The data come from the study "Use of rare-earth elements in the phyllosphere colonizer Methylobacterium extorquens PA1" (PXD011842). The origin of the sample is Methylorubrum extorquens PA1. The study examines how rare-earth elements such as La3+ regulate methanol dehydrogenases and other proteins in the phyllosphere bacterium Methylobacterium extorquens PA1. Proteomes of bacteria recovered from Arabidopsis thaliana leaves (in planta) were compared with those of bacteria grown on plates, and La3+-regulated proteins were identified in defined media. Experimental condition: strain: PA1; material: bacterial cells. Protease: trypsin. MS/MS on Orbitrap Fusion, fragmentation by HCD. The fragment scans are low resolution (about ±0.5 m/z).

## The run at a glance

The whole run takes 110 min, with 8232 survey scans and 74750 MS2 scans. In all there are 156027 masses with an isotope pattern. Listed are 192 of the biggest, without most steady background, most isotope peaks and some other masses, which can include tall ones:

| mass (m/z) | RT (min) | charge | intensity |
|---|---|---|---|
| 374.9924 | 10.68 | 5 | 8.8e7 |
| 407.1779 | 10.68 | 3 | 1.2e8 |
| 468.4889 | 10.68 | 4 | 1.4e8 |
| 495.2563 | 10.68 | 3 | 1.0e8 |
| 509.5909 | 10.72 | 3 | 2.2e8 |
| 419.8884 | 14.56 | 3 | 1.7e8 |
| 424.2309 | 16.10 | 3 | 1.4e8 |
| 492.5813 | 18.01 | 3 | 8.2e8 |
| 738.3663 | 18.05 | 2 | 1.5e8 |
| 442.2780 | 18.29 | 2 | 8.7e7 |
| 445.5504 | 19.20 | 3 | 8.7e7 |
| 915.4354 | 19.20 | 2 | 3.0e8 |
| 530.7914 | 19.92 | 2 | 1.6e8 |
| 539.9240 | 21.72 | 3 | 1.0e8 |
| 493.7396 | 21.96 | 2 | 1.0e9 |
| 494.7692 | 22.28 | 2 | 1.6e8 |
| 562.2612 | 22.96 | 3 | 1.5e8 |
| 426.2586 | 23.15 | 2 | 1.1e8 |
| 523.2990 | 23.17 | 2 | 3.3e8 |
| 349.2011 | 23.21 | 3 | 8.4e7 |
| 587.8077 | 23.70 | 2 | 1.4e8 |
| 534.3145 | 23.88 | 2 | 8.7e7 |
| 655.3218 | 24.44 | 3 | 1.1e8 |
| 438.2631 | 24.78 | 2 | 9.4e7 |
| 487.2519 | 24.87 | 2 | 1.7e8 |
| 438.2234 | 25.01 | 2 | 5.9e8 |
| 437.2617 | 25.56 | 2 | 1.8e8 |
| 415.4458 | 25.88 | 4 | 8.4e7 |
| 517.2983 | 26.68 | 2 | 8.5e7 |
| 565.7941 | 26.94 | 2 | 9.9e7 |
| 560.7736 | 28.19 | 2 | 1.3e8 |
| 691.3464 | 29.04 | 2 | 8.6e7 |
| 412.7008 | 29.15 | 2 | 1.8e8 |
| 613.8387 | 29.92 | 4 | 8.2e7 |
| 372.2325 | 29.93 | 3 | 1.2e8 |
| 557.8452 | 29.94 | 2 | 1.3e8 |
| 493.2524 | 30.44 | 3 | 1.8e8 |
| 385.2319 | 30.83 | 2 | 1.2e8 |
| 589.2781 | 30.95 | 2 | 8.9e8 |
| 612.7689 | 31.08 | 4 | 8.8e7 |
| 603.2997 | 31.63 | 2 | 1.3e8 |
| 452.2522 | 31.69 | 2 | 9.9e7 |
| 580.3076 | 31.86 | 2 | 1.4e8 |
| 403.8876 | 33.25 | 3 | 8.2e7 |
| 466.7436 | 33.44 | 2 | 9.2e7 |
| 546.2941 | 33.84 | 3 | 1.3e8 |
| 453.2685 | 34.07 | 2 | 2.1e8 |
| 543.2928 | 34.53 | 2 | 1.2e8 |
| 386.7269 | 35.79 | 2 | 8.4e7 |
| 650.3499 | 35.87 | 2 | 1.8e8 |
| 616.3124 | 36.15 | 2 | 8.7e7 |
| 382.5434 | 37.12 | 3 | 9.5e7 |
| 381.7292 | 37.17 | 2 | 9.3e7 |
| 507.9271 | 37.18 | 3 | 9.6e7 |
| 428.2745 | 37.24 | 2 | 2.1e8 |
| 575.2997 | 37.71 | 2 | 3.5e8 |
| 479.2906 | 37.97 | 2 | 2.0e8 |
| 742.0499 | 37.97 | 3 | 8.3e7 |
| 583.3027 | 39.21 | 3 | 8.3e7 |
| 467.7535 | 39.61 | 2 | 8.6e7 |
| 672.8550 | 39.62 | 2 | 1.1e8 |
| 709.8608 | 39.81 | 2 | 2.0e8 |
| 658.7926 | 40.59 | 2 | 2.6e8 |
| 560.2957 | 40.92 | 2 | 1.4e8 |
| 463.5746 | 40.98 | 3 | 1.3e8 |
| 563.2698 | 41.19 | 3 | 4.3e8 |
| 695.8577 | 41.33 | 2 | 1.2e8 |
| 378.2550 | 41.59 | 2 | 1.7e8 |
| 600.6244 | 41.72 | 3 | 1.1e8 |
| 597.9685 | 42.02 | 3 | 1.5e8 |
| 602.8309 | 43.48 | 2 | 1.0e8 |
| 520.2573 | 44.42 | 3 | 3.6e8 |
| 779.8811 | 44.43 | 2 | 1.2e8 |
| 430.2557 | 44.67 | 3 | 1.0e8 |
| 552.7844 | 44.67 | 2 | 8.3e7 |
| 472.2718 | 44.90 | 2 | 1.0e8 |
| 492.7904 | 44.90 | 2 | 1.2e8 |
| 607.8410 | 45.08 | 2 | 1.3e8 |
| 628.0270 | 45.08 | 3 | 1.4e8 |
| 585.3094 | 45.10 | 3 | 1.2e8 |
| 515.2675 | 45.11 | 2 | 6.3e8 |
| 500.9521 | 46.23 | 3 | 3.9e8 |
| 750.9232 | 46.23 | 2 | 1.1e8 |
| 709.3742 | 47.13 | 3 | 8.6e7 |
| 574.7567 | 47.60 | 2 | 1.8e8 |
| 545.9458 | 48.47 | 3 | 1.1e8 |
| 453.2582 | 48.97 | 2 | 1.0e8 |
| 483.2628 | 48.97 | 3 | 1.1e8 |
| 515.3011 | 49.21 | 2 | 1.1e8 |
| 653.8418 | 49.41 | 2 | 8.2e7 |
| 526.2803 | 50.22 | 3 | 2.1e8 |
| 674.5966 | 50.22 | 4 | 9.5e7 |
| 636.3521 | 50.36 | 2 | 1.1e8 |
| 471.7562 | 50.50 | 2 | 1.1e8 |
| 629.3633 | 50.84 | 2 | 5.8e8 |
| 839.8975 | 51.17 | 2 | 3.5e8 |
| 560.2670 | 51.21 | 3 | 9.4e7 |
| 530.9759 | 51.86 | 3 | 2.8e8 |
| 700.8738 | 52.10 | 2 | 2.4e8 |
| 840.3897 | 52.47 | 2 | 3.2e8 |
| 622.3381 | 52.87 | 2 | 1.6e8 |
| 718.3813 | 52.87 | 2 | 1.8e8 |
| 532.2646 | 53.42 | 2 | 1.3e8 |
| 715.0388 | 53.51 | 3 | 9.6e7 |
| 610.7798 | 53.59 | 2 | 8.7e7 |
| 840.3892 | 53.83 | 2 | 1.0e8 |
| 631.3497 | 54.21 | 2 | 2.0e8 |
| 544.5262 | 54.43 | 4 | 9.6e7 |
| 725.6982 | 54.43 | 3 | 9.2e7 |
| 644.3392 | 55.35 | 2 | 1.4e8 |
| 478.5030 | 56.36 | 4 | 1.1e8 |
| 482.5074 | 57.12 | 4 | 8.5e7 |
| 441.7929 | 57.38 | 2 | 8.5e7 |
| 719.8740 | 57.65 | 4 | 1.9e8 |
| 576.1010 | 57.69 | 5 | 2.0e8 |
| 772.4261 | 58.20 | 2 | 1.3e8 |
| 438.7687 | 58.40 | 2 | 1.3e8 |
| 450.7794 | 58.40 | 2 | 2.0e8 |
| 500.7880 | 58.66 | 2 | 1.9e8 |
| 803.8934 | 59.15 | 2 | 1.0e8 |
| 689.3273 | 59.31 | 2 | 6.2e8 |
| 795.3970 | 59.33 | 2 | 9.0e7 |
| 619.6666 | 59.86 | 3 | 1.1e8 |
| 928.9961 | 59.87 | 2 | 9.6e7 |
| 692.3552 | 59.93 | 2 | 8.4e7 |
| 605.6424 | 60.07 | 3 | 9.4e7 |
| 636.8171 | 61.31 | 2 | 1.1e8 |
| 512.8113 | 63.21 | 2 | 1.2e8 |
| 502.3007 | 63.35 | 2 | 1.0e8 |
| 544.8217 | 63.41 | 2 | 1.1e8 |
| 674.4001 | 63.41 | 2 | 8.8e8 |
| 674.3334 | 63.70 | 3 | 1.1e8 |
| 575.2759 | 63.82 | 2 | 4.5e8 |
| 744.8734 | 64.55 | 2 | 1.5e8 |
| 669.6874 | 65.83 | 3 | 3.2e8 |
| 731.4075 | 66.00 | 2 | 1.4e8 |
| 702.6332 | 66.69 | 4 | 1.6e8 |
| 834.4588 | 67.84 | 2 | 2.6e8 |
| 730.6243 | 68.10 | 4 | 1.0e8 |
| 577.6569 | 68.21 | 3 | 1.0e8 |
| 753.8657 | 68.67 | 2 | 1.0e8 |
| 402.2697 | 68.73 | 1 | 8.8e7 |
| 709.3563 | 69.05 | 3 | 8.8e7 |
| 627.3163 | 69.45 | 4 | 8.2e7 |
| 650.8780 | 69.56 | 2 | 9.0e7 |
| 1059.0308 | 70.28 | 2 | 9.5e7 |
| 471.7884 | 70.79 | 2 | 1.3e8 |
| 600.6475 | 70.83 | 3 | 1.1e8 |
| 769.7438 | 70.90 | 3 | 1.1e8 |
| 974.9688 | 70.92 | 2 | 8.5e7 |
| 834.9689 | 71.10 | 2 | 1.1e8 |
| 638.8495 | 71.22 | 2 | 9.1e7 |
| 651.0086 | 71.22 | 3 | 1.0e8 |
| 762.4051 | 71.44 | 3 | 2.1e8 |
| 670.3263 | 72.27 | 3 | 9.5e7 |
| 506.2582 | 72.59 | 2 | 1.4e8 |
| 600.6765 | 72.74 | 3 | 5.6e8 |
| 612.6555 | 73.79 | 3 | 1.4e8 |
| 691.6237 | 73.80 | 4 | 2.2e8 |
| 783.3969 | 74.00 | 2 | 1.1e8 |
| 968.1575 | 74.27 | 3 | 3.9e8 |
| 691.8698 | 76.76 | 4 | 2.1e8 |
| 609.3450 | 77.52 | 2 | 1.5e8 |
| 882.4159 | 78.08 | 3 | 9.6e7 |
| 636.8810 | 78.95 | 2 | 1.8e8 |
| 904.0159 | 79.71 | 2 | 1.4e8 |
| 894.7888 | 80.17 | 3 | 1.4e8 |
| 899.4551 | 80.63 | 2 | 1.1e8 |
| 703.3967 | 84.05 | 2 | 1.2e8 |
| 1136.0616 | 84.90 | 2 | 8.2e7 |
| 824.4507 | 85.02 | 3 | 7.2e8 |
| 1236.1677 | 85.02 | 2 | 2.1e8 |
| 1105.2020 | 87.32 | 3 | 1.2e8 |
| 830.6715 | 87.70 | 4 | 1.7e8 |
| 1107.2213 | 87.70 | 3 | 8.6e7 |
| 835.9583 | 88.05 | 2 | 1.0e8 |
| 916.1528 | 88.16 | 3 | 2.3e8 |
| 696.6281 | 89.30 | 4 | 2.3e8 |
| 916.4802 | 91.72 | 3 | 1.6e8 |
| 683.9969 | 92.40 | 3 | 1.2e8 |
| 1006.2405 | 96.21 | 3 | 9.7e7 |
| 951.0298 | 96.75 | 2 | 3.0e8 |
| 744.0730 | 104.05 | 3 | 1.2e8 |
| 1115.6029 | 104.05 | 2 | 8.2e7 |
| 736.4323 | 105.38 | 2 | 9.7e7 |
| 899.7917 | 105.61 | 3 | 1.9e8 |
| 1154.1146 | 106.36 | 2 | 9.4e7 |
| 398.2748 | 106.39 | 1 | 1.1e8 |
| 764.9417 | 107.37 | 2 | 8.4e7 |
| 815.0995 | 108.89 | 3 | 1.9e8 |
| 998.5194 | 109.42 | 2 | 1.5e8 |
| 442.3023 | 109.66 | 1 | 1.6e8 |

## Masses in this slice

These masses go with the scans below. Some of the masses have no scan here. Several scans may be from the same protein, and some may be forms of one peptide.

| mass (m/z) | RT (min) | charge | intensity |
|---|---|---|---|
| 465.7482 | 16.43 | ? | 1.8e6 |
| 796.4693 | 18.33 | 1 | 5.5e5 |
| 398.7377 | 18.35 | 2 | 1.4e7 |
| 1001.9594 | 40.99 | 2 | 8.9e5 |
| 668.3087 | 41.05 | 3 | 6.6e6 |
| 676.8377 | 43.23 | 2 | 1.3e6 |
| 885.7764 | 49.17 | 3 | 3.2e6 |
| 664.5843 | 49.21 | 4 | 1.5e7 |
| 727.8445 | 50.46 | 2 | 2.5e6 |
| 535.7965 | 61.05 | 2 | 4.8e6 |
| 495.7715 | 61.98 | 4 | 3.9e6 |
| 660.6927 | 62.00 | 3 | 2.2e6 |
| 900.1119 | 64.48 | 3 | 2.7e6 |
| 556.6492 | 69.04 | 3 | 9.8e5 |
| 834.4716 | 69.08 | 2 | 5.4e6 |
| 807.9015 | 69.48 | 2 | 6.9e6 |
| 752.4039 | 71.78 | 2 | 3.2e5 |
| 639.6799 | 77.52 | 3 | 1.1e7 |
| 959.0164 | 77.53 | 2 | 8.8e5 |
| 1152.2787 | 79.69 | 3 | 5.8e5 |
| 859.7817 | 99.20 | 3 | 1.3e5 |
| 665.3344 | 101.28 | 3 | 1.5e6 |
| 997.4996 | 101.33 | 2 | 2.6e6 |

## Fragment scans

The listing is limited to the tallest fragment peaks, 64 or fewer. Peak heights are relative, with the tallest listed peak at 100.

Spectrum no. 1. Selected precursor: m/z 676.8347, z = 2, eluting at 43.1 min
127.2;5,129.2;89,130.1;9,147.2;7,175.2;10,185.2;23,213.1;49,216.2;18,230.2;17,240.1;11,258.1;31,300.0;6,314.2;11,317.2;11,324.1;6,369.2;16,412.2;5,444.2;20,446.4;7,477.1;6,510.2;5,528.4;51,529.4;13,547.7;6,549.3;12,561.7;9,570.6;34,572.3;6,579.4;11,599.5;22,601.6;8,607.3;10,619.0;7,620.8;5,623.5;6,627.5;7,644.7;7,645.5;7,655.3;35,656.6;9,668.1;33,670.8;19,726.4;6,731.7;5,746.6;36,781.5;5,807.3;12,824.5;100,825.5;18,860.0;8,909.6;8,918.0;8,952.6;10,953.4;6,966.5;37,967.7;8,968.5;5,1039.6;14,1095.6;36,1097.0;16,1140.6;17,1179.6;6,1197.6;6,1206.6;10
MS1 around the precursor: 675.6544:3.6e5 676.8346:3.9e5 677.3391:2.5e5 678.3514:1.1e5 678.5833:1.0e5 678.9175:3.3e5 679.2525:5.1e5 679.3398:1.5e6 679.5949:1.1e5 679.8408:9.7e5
Interpretation: (+57.02)-VTEGYFAPQAGR
Match confidence: toss-up, 55%
Lower-ranked matches: something unlisted - toss-up, 45%
Fragment assignments: 175.2 y1, 528.4 y5, 599.5 y6, 746.6 y7, 909.6 y8, 966.5 y9, 1095.6 y10, 258.1 b2, 444.2 b4, 607.3 b5, 510.2 y5-H2O, 1179.6 y11-NH3, 240.1 b2-H2O, 369.2 b3-H2O, 129.2 a1, 230.2 a2, 579.4 a5, 726.4 a6, 668.1 precursor-H2O^2, 529.4 y5 iso1, 967.7 y9 iso1

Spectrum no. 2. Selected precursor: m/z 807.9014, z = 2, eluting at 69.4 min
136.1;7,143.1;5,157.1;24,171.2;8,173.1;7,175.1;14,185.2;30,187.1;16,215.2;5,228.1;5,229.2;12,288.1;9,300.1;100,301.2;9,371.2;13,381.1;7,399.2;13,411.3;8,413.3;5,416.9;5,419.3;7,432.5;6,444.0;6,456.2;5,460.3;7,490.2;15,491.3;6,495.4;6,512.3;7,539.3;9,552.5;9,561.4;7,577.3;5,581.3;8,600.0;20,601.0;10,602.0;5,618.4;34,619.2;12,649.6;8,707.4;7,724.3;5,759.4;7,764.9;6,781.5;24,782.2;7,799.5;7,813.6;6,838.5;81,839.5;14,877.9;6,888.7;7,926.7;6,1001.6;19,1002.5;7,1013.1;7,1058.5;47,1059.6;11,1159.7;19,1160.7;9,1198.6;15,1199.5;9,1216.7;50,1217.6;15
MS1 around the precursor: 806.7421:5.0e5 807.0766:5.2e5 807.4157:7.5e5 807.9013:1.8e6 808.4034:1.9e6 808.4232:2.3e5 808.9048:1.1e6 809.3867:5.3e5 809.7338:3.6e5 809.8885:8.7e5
Interpretation: ALDVGTGYGYGAAMLR
Match confidence: near certain, 99%
Fragment assignments: 175.1 y1, 288.1 y2, 419.3 y3, 490.2 y4, 561.4 y5, 618.4 y6, 781.5 y7, 838.5 y8, 1001.6 y9, 1058.5 y10, 1159.7 y11, 1216.7 y12, 185.2 b2, 300.1 b3, 399.2 b4, 456.2 b5, 1198.6 y12-H2O, 600.0 y12-H2O^2, 649.6 y13-H2O^2, 381.1 b4-H2O, 539.3 b6-H2O, 759.4 b8-H2O, 371.2 a4, 157.1 a2 or y1-H2O, 136.1 Imm-Y, 491.3 y4 iso1, 619.2 y6 iso1, 839.5 y8 iso1, 1002.5 y9 iso1, 1059.6 y10 iso1, 1160.7 y11 iso1, 1199.5 y12-H2O iso1, 1217.6 y12 iso1

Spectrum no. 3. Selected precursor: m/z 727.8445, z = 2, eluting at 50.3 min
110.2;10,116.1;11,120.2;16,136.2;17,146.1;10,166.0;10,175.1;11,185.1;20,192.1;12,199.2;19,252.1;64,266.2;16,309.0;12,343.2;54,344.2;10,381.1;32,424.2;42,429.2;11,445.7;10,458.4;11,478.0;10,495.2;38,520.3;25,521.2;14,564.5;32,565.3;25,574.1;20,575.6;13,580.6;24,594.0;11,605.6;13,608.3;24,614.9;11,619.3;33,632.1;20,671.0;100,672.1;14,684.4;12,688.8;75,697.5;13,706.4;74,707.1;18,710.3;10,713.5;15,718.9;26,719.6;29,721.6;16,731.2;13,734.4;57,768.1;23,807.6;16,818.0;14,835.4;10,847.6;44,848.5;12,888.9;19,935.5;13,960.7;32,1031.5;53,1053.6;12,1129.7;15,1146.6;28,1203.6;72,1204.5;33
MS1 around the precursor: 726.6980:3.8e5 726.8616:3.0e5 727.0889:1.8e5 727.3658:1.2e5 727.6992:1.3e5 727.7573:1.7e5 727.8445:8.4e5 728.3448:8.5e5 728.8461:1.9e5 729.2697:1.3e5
Interpretation: (+43.01)-AHGDALLDVC(+57.02)QGR
Match confidence: very likely, 90%
Fragment assignments: 175.1 y1, 520.3 y4, 619.3 y5, 734.4 y6, 847.6 y7, 960.7 y8, 1031.5 y9, 1146.6 y10, 574.1 y10^2, 1203.6 y11, 671.0 y12^2, 252.1 b2, 309.0 b3, 424.2 b4, 495.2 b5, 608.3 b6, 935.5 b9, 343.2 y3-NH3, 718.9 precursor-H2O^2, 110.2 Imm-H, 848.5 y7 iso1, 1204.5 y11 iso1

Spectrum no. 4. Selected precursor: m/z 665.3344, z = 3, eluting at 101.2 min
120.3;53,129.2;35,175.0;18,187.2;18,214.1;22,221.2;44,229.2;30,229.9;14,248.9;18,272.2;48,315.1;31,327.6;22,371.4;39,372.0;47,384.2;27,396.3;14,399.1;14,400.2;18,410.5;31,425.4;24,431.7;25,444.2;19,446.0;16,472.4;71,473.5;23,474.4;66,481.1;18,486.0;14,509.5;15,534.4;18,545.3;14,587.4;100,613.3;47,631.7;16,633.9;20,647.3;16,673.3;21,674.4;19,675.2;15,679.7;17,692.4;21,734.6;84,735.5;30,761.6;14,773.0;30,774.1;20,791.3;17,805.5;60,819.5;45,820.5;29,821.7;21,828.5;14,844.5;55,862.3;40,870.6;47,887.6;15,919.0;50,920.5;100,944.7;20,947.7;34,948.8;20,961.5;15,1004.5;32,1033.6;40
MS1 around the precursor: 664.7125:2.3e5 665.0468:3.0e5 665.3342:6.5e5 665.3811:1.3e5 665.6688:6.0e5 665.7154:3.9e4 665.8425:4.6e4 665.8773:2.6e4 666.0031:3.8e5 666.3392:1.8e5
Interpretation: TFDVNDVAVLDAFDTVPR
Match confidence: near certain, 99%
Fragment assignments: 175.0 y1, 272.2 y2, 371.4 y3, 472.4 y4, 587.4 y5, 734.6 y6, 805.5 y7, 920.5 y8, 1033.6 y9, 692.4 b6, 961.5 b9, 844.5 b8-H2O, 221.2 a2, 862.3 b16^2 or b8, 120.3 Imm-F, 473.5 y4 iso1, 735.5 y6 iso1

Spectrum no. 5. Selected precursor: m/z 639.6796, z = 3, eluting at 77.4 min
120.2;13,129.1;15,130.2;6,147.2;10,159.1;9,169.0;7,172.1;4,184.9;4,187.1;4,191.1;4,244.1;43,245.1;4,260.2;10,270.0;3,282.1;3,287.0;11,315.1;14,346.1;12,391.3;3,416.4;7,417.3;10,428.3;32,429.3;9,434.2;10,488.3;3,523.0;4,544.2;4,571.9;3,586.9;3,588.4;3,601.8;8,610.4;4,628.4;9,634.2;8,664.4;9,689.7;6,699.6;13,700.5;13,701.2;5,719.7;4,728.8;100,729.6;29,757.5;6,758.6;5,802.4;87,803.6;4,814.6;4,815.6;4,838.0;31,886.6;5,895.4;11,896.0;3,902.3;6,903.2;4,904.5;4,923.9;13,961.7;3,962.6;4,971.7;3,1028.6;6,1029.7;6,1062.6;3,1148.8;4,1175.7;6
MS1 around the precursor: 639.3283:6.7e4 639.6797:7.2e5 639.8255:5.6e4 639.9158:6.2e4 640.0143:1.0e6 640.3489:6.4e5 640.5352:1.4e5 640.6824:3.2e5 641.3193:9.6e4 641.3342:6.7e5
Interpretation: AGDAFGARPLFDASLPALK
Match confidence: near certain, 99%
Fragment assignments: 147.2 y1, 260.2 y2, 428.3 y4, 628.4 y6, 699.6 y7, 814.6 y8, 961.7 y9, 664.4 y12^2, 728.8 y14^2, 802.4 y15^2, 895.4 y17^2, 923.9 y18^2, 129.1 b2, 244.1 b3, 315.1 b4, 434.2 a5, 120.2 Imm-F, 429.3 y4 iso1

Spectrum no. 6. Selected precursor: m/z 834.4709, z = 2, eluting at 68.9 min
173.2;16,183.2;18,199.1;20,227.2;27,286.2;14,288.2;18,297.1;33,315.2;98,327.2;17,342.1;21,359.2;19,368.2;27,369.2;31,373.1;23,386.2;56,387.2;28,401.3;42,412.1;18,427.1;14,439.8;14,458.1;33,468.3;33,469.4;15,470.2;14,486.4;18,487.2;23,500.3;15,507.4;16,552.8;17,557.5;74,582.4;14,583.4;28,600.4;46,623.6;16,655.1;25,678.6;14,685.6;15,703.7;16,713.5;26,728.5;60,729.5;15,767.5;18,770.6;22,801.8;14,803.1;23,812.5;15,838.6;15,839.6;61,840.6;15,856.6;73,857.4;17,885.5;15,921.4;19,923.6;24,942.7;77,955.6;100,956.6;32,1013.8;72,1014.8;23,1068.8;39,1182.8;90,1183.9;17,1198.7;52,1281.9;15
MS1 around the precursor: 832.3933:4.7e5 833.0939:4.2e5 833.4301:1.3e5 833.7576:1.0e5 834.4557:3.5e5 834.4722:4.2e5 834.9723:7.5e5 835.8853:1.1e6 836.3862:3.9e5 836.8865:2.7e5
Interpretation: LGDTVNLVQGALTAPAK
Match confidence: near certain, 99%
Fragment assignments: 315.2 y3, 386.2 y4, 487.2 y5, 728.5 y8, 856.6 y9, 955.6 y10, 1068.8 y11, 1182.8 y12, 1281.9 y13, 286.2 b3, 486.4 b5, 713.5 b7, 812.5 b8, 368.2 y4-H2O, 838.6 y9-H2O, 369.2 b4-H2O, 468.3 b5-H2O, 923.6 b9-NH3, 359.2 a4, 685.6 a7, 582.4 b6-H2O or y6-H2O, 583.4 b6-NH3 or y6-NH3, 600.4 y6 or b6, 729.5 y8 iso1, 857.4 y9 iso1, 956.6 y10 iso1, 1183.9 y12 iso1

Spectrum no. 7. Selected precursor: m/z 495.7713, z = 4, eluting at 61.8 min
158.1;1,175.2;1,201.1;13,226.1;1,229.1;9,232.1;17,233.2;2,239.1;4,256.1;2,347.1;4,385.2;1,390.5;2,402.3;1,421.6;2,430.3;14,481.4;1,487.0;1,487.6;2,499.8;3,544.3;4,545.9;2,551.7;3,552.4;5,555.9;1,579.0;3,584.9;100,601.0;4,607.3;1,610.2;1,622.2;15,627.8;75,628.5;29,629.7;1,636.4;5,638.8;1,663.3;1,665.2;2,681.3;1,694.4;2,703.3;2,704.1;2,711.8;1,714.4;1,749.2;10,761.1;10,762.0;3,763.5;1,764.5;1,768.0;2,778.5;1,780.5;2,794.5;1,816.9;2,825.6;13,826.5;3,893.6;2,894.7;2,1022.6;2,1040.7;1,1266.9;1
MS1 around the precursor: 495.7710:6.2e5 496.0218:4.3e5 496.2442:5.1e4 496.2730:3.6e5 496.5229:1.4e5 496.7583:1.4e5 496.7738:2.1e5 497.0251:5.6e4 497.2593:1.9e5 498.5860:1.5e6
Interpretation: VEVRPQALLDQLRDDGR
Match confidence: near certain, 99%
Fragment assignments: 232.1 y2, 347.1 y3, 430.3 y7^2, 544.3 y9^2, 601.0 y10^2, 636.4 y11^2, 749.2 y13^2, 499.8 y13^3, 551.7 y14^3, 584.9 y15^3, 229.1 b2, 780.5 b7, 893.6 b8, 552.4 b10-H2O^2, 201.1 a2, 894.7 b8 iso1

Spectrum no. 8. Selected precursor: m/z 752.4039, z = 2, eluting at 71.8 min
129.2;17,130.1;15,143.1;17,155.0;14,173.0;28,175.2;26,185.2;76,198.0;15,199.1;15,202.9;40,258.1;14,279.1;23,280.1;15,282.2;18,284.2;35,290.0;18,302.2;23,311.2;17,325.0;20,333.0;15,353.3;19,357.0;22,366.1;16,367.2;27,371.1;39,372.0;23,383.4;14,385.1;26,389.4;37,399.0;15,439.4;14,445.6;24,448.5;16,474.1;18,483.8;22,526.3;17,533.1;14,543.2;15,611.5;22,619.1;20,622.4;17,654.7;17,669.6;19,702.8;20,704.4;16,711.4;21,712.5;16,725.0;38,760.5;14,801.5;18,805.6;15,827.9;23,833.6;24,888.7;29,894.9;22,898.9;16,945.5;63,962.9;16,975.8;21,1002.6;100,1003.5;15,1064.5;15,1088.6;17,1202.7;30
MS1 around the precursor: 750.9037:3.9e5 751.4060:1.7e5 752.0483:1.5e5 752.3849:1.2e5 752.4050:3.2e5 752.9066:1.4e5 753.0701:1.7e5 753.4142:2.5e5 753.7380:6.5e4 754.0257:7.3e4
Interpretation: TTVSLGGSVEALVDR
Match confidence: near certain, 99%
Fragment assignments: 801.5 y7, 888.7 y8, 945.5 y9, 1002.6 y10, 1202.7 y12, 302.2 b3, 185.2 b2-H2O, 284.2 b3-H2O, 175.2 y1 or a2, 389.4 y3 or b4, 1003.5 y10 iso1

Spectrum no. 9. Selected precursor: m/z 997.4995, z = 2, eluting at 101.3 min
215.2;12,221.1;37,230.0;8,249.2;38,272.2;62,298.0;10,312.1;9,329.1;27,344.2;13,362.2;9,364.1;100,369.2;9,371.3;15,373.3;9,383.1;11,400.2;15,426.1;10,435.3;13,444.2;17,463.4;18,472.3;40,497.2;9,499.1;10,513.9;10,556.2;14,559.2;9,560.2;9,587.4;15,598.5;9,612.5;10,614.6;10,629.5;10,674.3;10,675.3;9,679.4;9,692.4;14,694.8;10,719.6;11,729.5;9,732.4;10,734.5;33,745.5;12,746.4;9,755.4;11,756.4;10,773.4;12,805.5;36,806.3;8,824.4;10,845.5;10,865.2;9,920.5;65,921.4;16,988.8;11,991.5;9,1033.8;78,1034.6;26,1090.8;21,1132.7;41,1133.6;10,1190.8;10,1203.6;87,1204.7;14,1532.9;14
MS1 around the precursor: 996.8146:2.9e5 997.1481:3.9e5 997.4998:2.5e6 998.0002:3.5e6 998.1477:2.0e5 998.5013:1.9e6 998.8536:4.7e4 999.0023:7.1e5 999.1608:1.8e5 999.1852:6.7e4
The same neutral mass as scan 4, at another charge and at about the same time. Shared peaks include scan 4's y2, y3, y4, y5, y6, y7, y8 and y9.
Interpretation: TFDVNDVAVLDAFDTVPR
Match confidence: near certain, 99%
Fragment assignments: 272.2 y2, 371.3 y3, 472.3 y4, 587.4 y5, 734.5 y6, 805.5 y7, 920.5 y8, 1033.8 y9, 1132.7 y10, 1203.6 y11, 249.2 b2, 364.1 b3, 463.4 b4, 692.4 b6, 560.2 b5-NH3, 674.3 b6-H2O, 773.4 b7-H2O, 845.5 b8-NH3, 221.1 a2, 435.3 a4, 988.8 precursor-H2O^2, 806.3 y7 iso1, 921.4 y8 iso1, 1034.6 y9 iso1, 1133.6 y10 iso1, 1204.7 y11 iso1

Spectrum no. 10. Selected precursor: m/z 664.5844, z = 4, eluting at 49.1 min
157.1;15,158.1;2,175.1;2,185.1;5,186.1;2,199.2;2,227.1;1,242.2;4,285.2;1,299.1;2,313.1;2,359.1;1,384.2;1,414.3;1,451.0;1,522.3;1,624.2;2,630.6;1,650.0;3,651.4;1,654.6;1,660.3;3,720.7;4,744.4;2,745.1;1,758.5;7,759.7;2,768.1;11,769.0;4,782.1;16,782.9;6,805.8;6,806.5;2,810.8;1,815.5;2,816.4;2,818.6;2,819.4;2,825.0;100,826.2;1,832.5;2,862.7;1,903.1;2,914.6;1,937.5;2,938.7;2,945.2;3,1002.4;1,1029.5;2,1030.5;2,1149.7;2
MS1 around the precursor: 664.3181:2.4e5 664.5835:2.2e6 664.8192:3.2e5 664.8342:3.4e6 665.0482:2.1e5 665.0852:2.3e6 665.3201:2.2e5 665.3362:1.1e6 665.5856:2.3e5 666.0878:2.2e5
Interpretation: ALGAAIRNPQEPGRDEEVTEAFER
Match confidence: near certain, 99%
Fragment assignments: 768.1 y13^2, 945.2 y16^2, 720.7 y18^3, 782.1 y20^3, 185.1 b2, 242.2 b3, 903.1 b17^2, 157.1 a2 or y1-H2O, 660.3 precursor-H2O^4

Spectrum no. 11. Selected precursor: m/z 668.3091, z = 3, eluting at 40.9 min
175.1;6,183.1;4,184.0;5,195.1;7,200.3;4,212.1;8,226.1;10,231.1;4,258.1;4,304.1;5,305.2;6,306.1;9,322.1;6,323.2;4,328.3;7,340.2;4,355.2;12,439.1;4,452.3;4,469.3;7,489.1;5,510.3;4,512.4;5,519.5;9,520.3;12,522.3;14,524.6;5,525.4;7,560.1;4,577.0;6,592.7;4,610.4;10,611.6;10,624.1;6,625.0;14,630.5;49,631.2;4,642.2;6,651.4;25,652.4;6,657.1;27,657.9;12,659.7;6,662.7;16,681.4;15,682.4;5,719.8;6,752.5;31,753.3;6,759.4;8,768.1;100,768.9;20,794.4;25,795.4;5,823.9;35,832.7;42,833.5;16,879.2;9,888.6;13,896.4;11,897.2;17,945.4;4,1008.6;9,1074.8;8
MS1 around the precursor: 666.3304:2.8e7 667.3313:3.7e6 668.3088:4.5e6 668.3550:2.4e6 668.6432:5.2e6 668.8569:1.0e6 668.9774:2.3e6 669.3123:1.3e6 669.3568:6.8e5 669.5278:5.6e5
Interpretation: NPQEPGRDEEVTEAFER
Match confidence: near certain, 99%
Fragment assignments: 175.1 y1, 226.1 y3^2, 522.3 y4, 651.4 y5, 752.5 y6, 768.1 y13^2, 832.7 y14^2, 896.4 y15^2, 630.5 y16^3, 212.1 b2, 340.2 b3, 469.3 b4, 577.0 b10^2, 195.1 b2-NH3, 452.3 b4-NH3, 662.7 precursor-H2O^3, 652.4 y5 iso1, 753.3 y6 iso1

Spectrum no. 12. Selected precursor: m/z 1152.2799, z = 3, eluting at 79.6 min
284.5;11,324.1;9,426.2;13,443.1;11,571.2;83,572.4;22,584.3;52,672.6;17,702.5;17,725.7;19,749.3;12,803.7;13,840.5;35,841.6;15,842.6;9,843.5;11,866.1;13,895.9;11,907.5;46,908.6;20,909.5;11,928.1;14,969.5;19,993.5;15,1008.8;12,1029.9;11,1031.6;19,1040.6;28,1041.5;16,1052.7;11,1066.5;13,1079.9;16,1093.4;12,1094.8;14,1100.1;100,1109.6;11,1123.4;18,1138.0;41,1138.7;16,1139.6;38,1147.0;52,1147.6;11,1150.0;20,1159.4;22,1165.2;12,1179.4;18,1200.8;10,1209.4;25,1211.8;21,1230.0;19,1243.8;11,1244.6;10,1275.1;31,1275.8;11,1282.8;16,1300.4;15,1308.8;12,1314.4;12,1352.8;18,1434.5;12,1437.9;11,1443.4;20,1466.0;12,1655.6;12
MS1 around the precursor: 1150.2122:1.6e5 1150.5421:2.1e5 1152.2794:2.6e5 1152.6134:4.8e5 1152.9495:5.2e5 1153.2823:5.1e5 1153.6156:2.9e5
Interpretation: no peptide assigned

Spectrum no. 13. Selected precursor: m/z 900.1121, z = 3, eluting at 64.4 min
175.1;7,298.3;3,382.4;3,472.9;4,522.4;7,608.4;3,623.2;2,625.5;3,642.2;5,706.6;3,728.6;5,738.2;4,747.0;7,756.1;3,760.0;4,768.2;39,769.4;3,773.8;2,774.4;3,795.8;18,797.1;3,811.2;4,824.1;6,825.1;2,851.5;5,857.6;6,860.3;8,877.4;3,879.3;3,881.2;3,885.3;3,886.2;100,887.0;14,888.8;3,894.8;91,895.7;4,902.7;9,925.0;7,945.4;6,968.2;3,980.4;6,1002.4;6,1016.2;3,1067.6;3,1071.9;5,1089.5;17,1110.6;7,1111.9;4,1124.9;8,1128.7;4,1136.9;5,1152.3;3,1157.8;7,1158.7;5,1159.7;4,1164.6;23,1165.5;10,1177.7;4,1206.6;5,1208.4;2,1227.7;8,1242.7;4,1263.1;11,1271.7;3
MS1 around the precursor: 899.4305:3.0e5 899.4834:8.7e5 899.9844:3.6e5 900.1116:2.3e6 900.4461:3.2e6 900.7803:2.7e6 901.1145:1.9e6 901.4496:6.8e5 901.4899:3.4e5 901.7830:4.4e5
Interpretation: not identified

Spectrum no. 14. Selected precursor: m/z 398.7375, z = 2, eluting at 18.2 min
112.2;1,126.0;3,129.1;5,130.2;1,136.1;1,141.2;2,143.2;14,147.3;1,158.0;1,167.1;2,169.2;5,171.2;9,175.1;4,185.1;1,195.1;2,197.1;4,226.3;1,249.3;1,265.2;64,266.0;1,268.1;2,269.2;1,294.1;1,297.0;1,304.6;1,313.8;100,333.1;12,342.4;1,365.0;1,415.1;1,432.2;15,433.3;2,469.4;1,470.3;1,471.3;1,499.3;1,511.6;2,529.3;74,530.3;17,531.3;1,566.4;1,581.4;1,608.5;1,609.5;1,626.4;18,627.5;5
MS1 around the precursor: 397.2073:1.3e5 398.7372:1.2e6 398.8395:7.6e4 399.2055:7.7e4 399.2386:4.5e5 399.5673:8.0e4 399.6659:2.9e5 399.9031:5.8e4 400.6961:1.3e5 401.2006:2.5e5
Interpretation: VAPPVASR
Match confidence: near certain, 99%
Fragment assignments: 175.1 y1, 333.1 y3, 432.2 y4, 529.3 y5, 265.2 y5^2, 626.4 y6, 313.8 y6^2, 171.2 b2, 268.1 b3, 143.2 a2, 433.3 y4 iso1, 530.3 y5 iso1, 627.5 y6 iso1

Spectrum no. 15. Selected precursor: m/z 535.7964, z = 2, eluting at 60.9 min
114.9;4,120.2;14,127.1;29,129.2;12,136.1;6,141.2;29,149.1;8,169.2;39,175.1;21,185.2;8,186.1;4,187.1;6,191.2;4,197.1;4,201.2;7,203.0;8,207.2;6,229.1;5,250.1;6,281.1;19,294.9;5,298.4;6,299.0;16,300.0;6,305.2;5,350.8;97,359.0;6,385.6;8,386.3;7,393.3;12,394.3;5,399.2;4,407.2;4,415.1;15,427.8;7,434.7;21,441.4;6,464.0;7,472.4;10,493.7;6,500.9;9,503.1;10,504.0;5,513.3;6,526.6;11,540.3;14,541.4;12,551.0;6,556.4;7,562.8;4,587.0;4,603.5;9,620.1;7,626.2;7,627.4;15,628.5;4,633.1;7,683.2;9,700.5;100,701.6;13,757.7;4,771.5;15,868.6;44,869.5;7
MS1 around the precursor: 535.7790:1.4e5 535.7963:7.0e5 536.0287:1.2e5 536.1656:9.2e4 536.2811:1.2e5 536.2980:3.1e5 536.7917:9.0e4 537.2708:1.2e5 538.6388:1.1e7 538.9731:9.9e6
Interpretation: AMPAPMLLAR
Match confidence: near certain, 99%
Fragment assignments: 472.4 y4, 603.5 y5, 700.5 y6, 350.8 y6^2, 771.5 y7, 386.3 y7^2, 868.6 y8, 434.7 y8^2, 203.0 b2, 229.1 y2-NH3, 185.2 b2-H2O, 175.1 y1 or a2, 701.6 y6 iso1, 869.5 y8 iso1

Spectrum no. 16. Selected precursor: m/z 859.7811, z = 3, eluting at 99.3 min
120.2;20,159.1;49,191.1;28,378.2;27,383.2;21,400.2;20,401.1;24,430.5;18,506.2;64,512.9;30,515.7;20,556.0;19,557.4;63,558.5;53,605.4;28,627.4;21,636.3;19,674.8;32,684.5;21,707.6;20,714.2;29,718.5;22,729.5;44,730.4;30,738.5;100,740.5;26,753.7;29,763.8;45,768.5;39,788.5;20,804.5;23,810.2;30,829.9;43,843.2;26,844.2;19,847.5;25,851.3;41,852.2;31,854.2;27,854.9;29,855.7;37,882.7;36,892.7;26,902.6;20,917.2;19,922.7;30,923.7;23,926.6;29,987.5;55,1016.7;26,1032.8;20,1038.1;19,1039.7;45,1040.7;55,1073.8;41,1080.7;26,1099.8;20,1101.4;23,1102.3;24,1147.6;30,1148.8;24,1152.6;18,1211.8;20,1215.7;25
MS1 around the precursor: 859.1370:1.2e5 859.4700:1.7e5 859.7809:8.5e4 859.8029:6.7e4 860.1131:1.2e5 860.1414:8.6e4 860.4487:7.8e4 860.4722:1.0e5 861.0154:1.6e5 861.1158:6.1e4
Interpretation: no reliable match

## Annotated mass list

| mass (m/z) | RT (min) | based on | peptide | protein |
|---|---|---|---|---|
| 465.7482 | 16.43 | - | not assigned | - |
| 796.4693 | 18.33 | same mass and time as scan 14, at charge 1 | VAPPVASR | TIGR02300 family protein (A0A1P8QV39) |
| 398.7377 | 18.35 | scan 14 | VAPPVASR | TIGR02300 family protein (A0A1P8QV39) |
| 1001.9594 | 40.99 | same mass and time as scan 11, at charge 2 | NPQEPGRDEEVTEAFER | CYTH domain-containing protein (B7L0M7) |
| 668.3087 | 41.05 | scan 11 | NPQEPGRDEEVTEAFER | CYTH domain-containing protein (B7L0M7) |
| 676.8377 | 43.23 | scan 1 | (+57.02)-VTEGYFAPQAGR (uncertain) | CYTH domain-containing protein (B7L0M7), if the peptide is right |
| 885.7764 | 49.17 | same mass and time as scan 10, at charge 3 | ALGAAIRNPQEPGRDEEVTEAFER | CYTH domain-containing protein (B7L0M7) |
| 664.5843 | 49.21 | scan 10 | ALGAAIRNPQEPGRDEEVTEAFER | CYTH domain-containing protein (B7L0M7) |
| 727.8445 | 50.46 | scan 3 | (+43.01)-AHGDALLDVC(+57.02)QGR | CYTH domain-containing protein (B7L0M7) |
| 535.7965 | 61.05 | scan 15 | AMPAPMLLAR | Protein-L-isoaspartate O-methyltransferase (A0AAX3WEX1) |
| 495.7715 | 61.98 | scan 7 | VEVRPQALLDQLRDDGR | Protein-L-isoaspartate O-methyltransferase (A0AAX3WEX1) |
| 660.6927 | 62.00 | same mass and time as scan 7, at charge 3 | VEVRPQALLDQLRDDGR | Protein-L-isoaspartate O-methyltransferase (A0AAX3WEX1) |
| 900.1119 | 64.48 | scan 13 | not assigned | - |
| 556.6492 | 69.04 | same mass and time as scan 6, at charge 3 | LGDTVNLVQGALTAPAK | Protein-L-isoaspartate O-methyltransferase (A0AAX3WEX1) |
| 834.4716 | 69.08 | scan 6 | LGDTVNLVQGALTAPAK | Protein-L-isoaspartate O-methyltransferase (A0AAX3WEX1) |
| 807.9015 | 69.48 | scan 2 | ALDVGTGYGYGAAMLR | Protein-L-isoaspartate O-methyltransferase (A0AAX3WEX1) |
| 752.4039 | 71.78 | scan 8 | TTVSLGGSVEALVDR | CYTH domain-containing protein (B7L0M7) |
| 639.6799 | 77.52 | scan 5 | AGDAFGARPLFDASLPALK | Protein-L-isoaspartate O-methyltransferase (A0AAX3WEX1) |
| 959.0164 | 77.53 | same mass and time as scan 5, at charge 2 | AGDAFGARPLFDASLPALK | Protein-L-isoaspartate O-methyltransferase (A0AAX3WEX1) |
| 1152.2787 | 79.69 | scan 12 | not assigned | - |
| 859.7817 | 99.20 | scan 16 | not assigned | - |
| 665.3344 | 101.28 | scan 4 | TFDVNDVAVLDAFDTVPR | Protein-L-isoaspartate O-methyltransferase (A0AAX3WEX1) |
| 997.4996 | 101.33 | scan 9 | TFDVNDVAVLDAFDTVPR | Protein-L-isoaspartate O-methyltransferase (A0AAX3WEX1) |

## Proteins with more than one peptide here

- Scans 2, 4, 5, 6, 7, 9 and 15: 6 peptides of Protein-L-isoaspartate O-methyltransferase (KEC54_26855, A0AAX3WEX1, Methylorubrum extorquens). These scans cover residues 18-35, 64-73, 86-101, 124-140, 153-169 and 188-206 of its 216 residues.
- Scans 3, 8, 10 and 11: 4 peptides of CYTH domain-containing protein (Mchl_0832, B7L0M7, Methylorubrum extorquens). These scans cover residues 70-82, 88-102 and 317-340 of its 351 residues. Scan 1 may belong here too.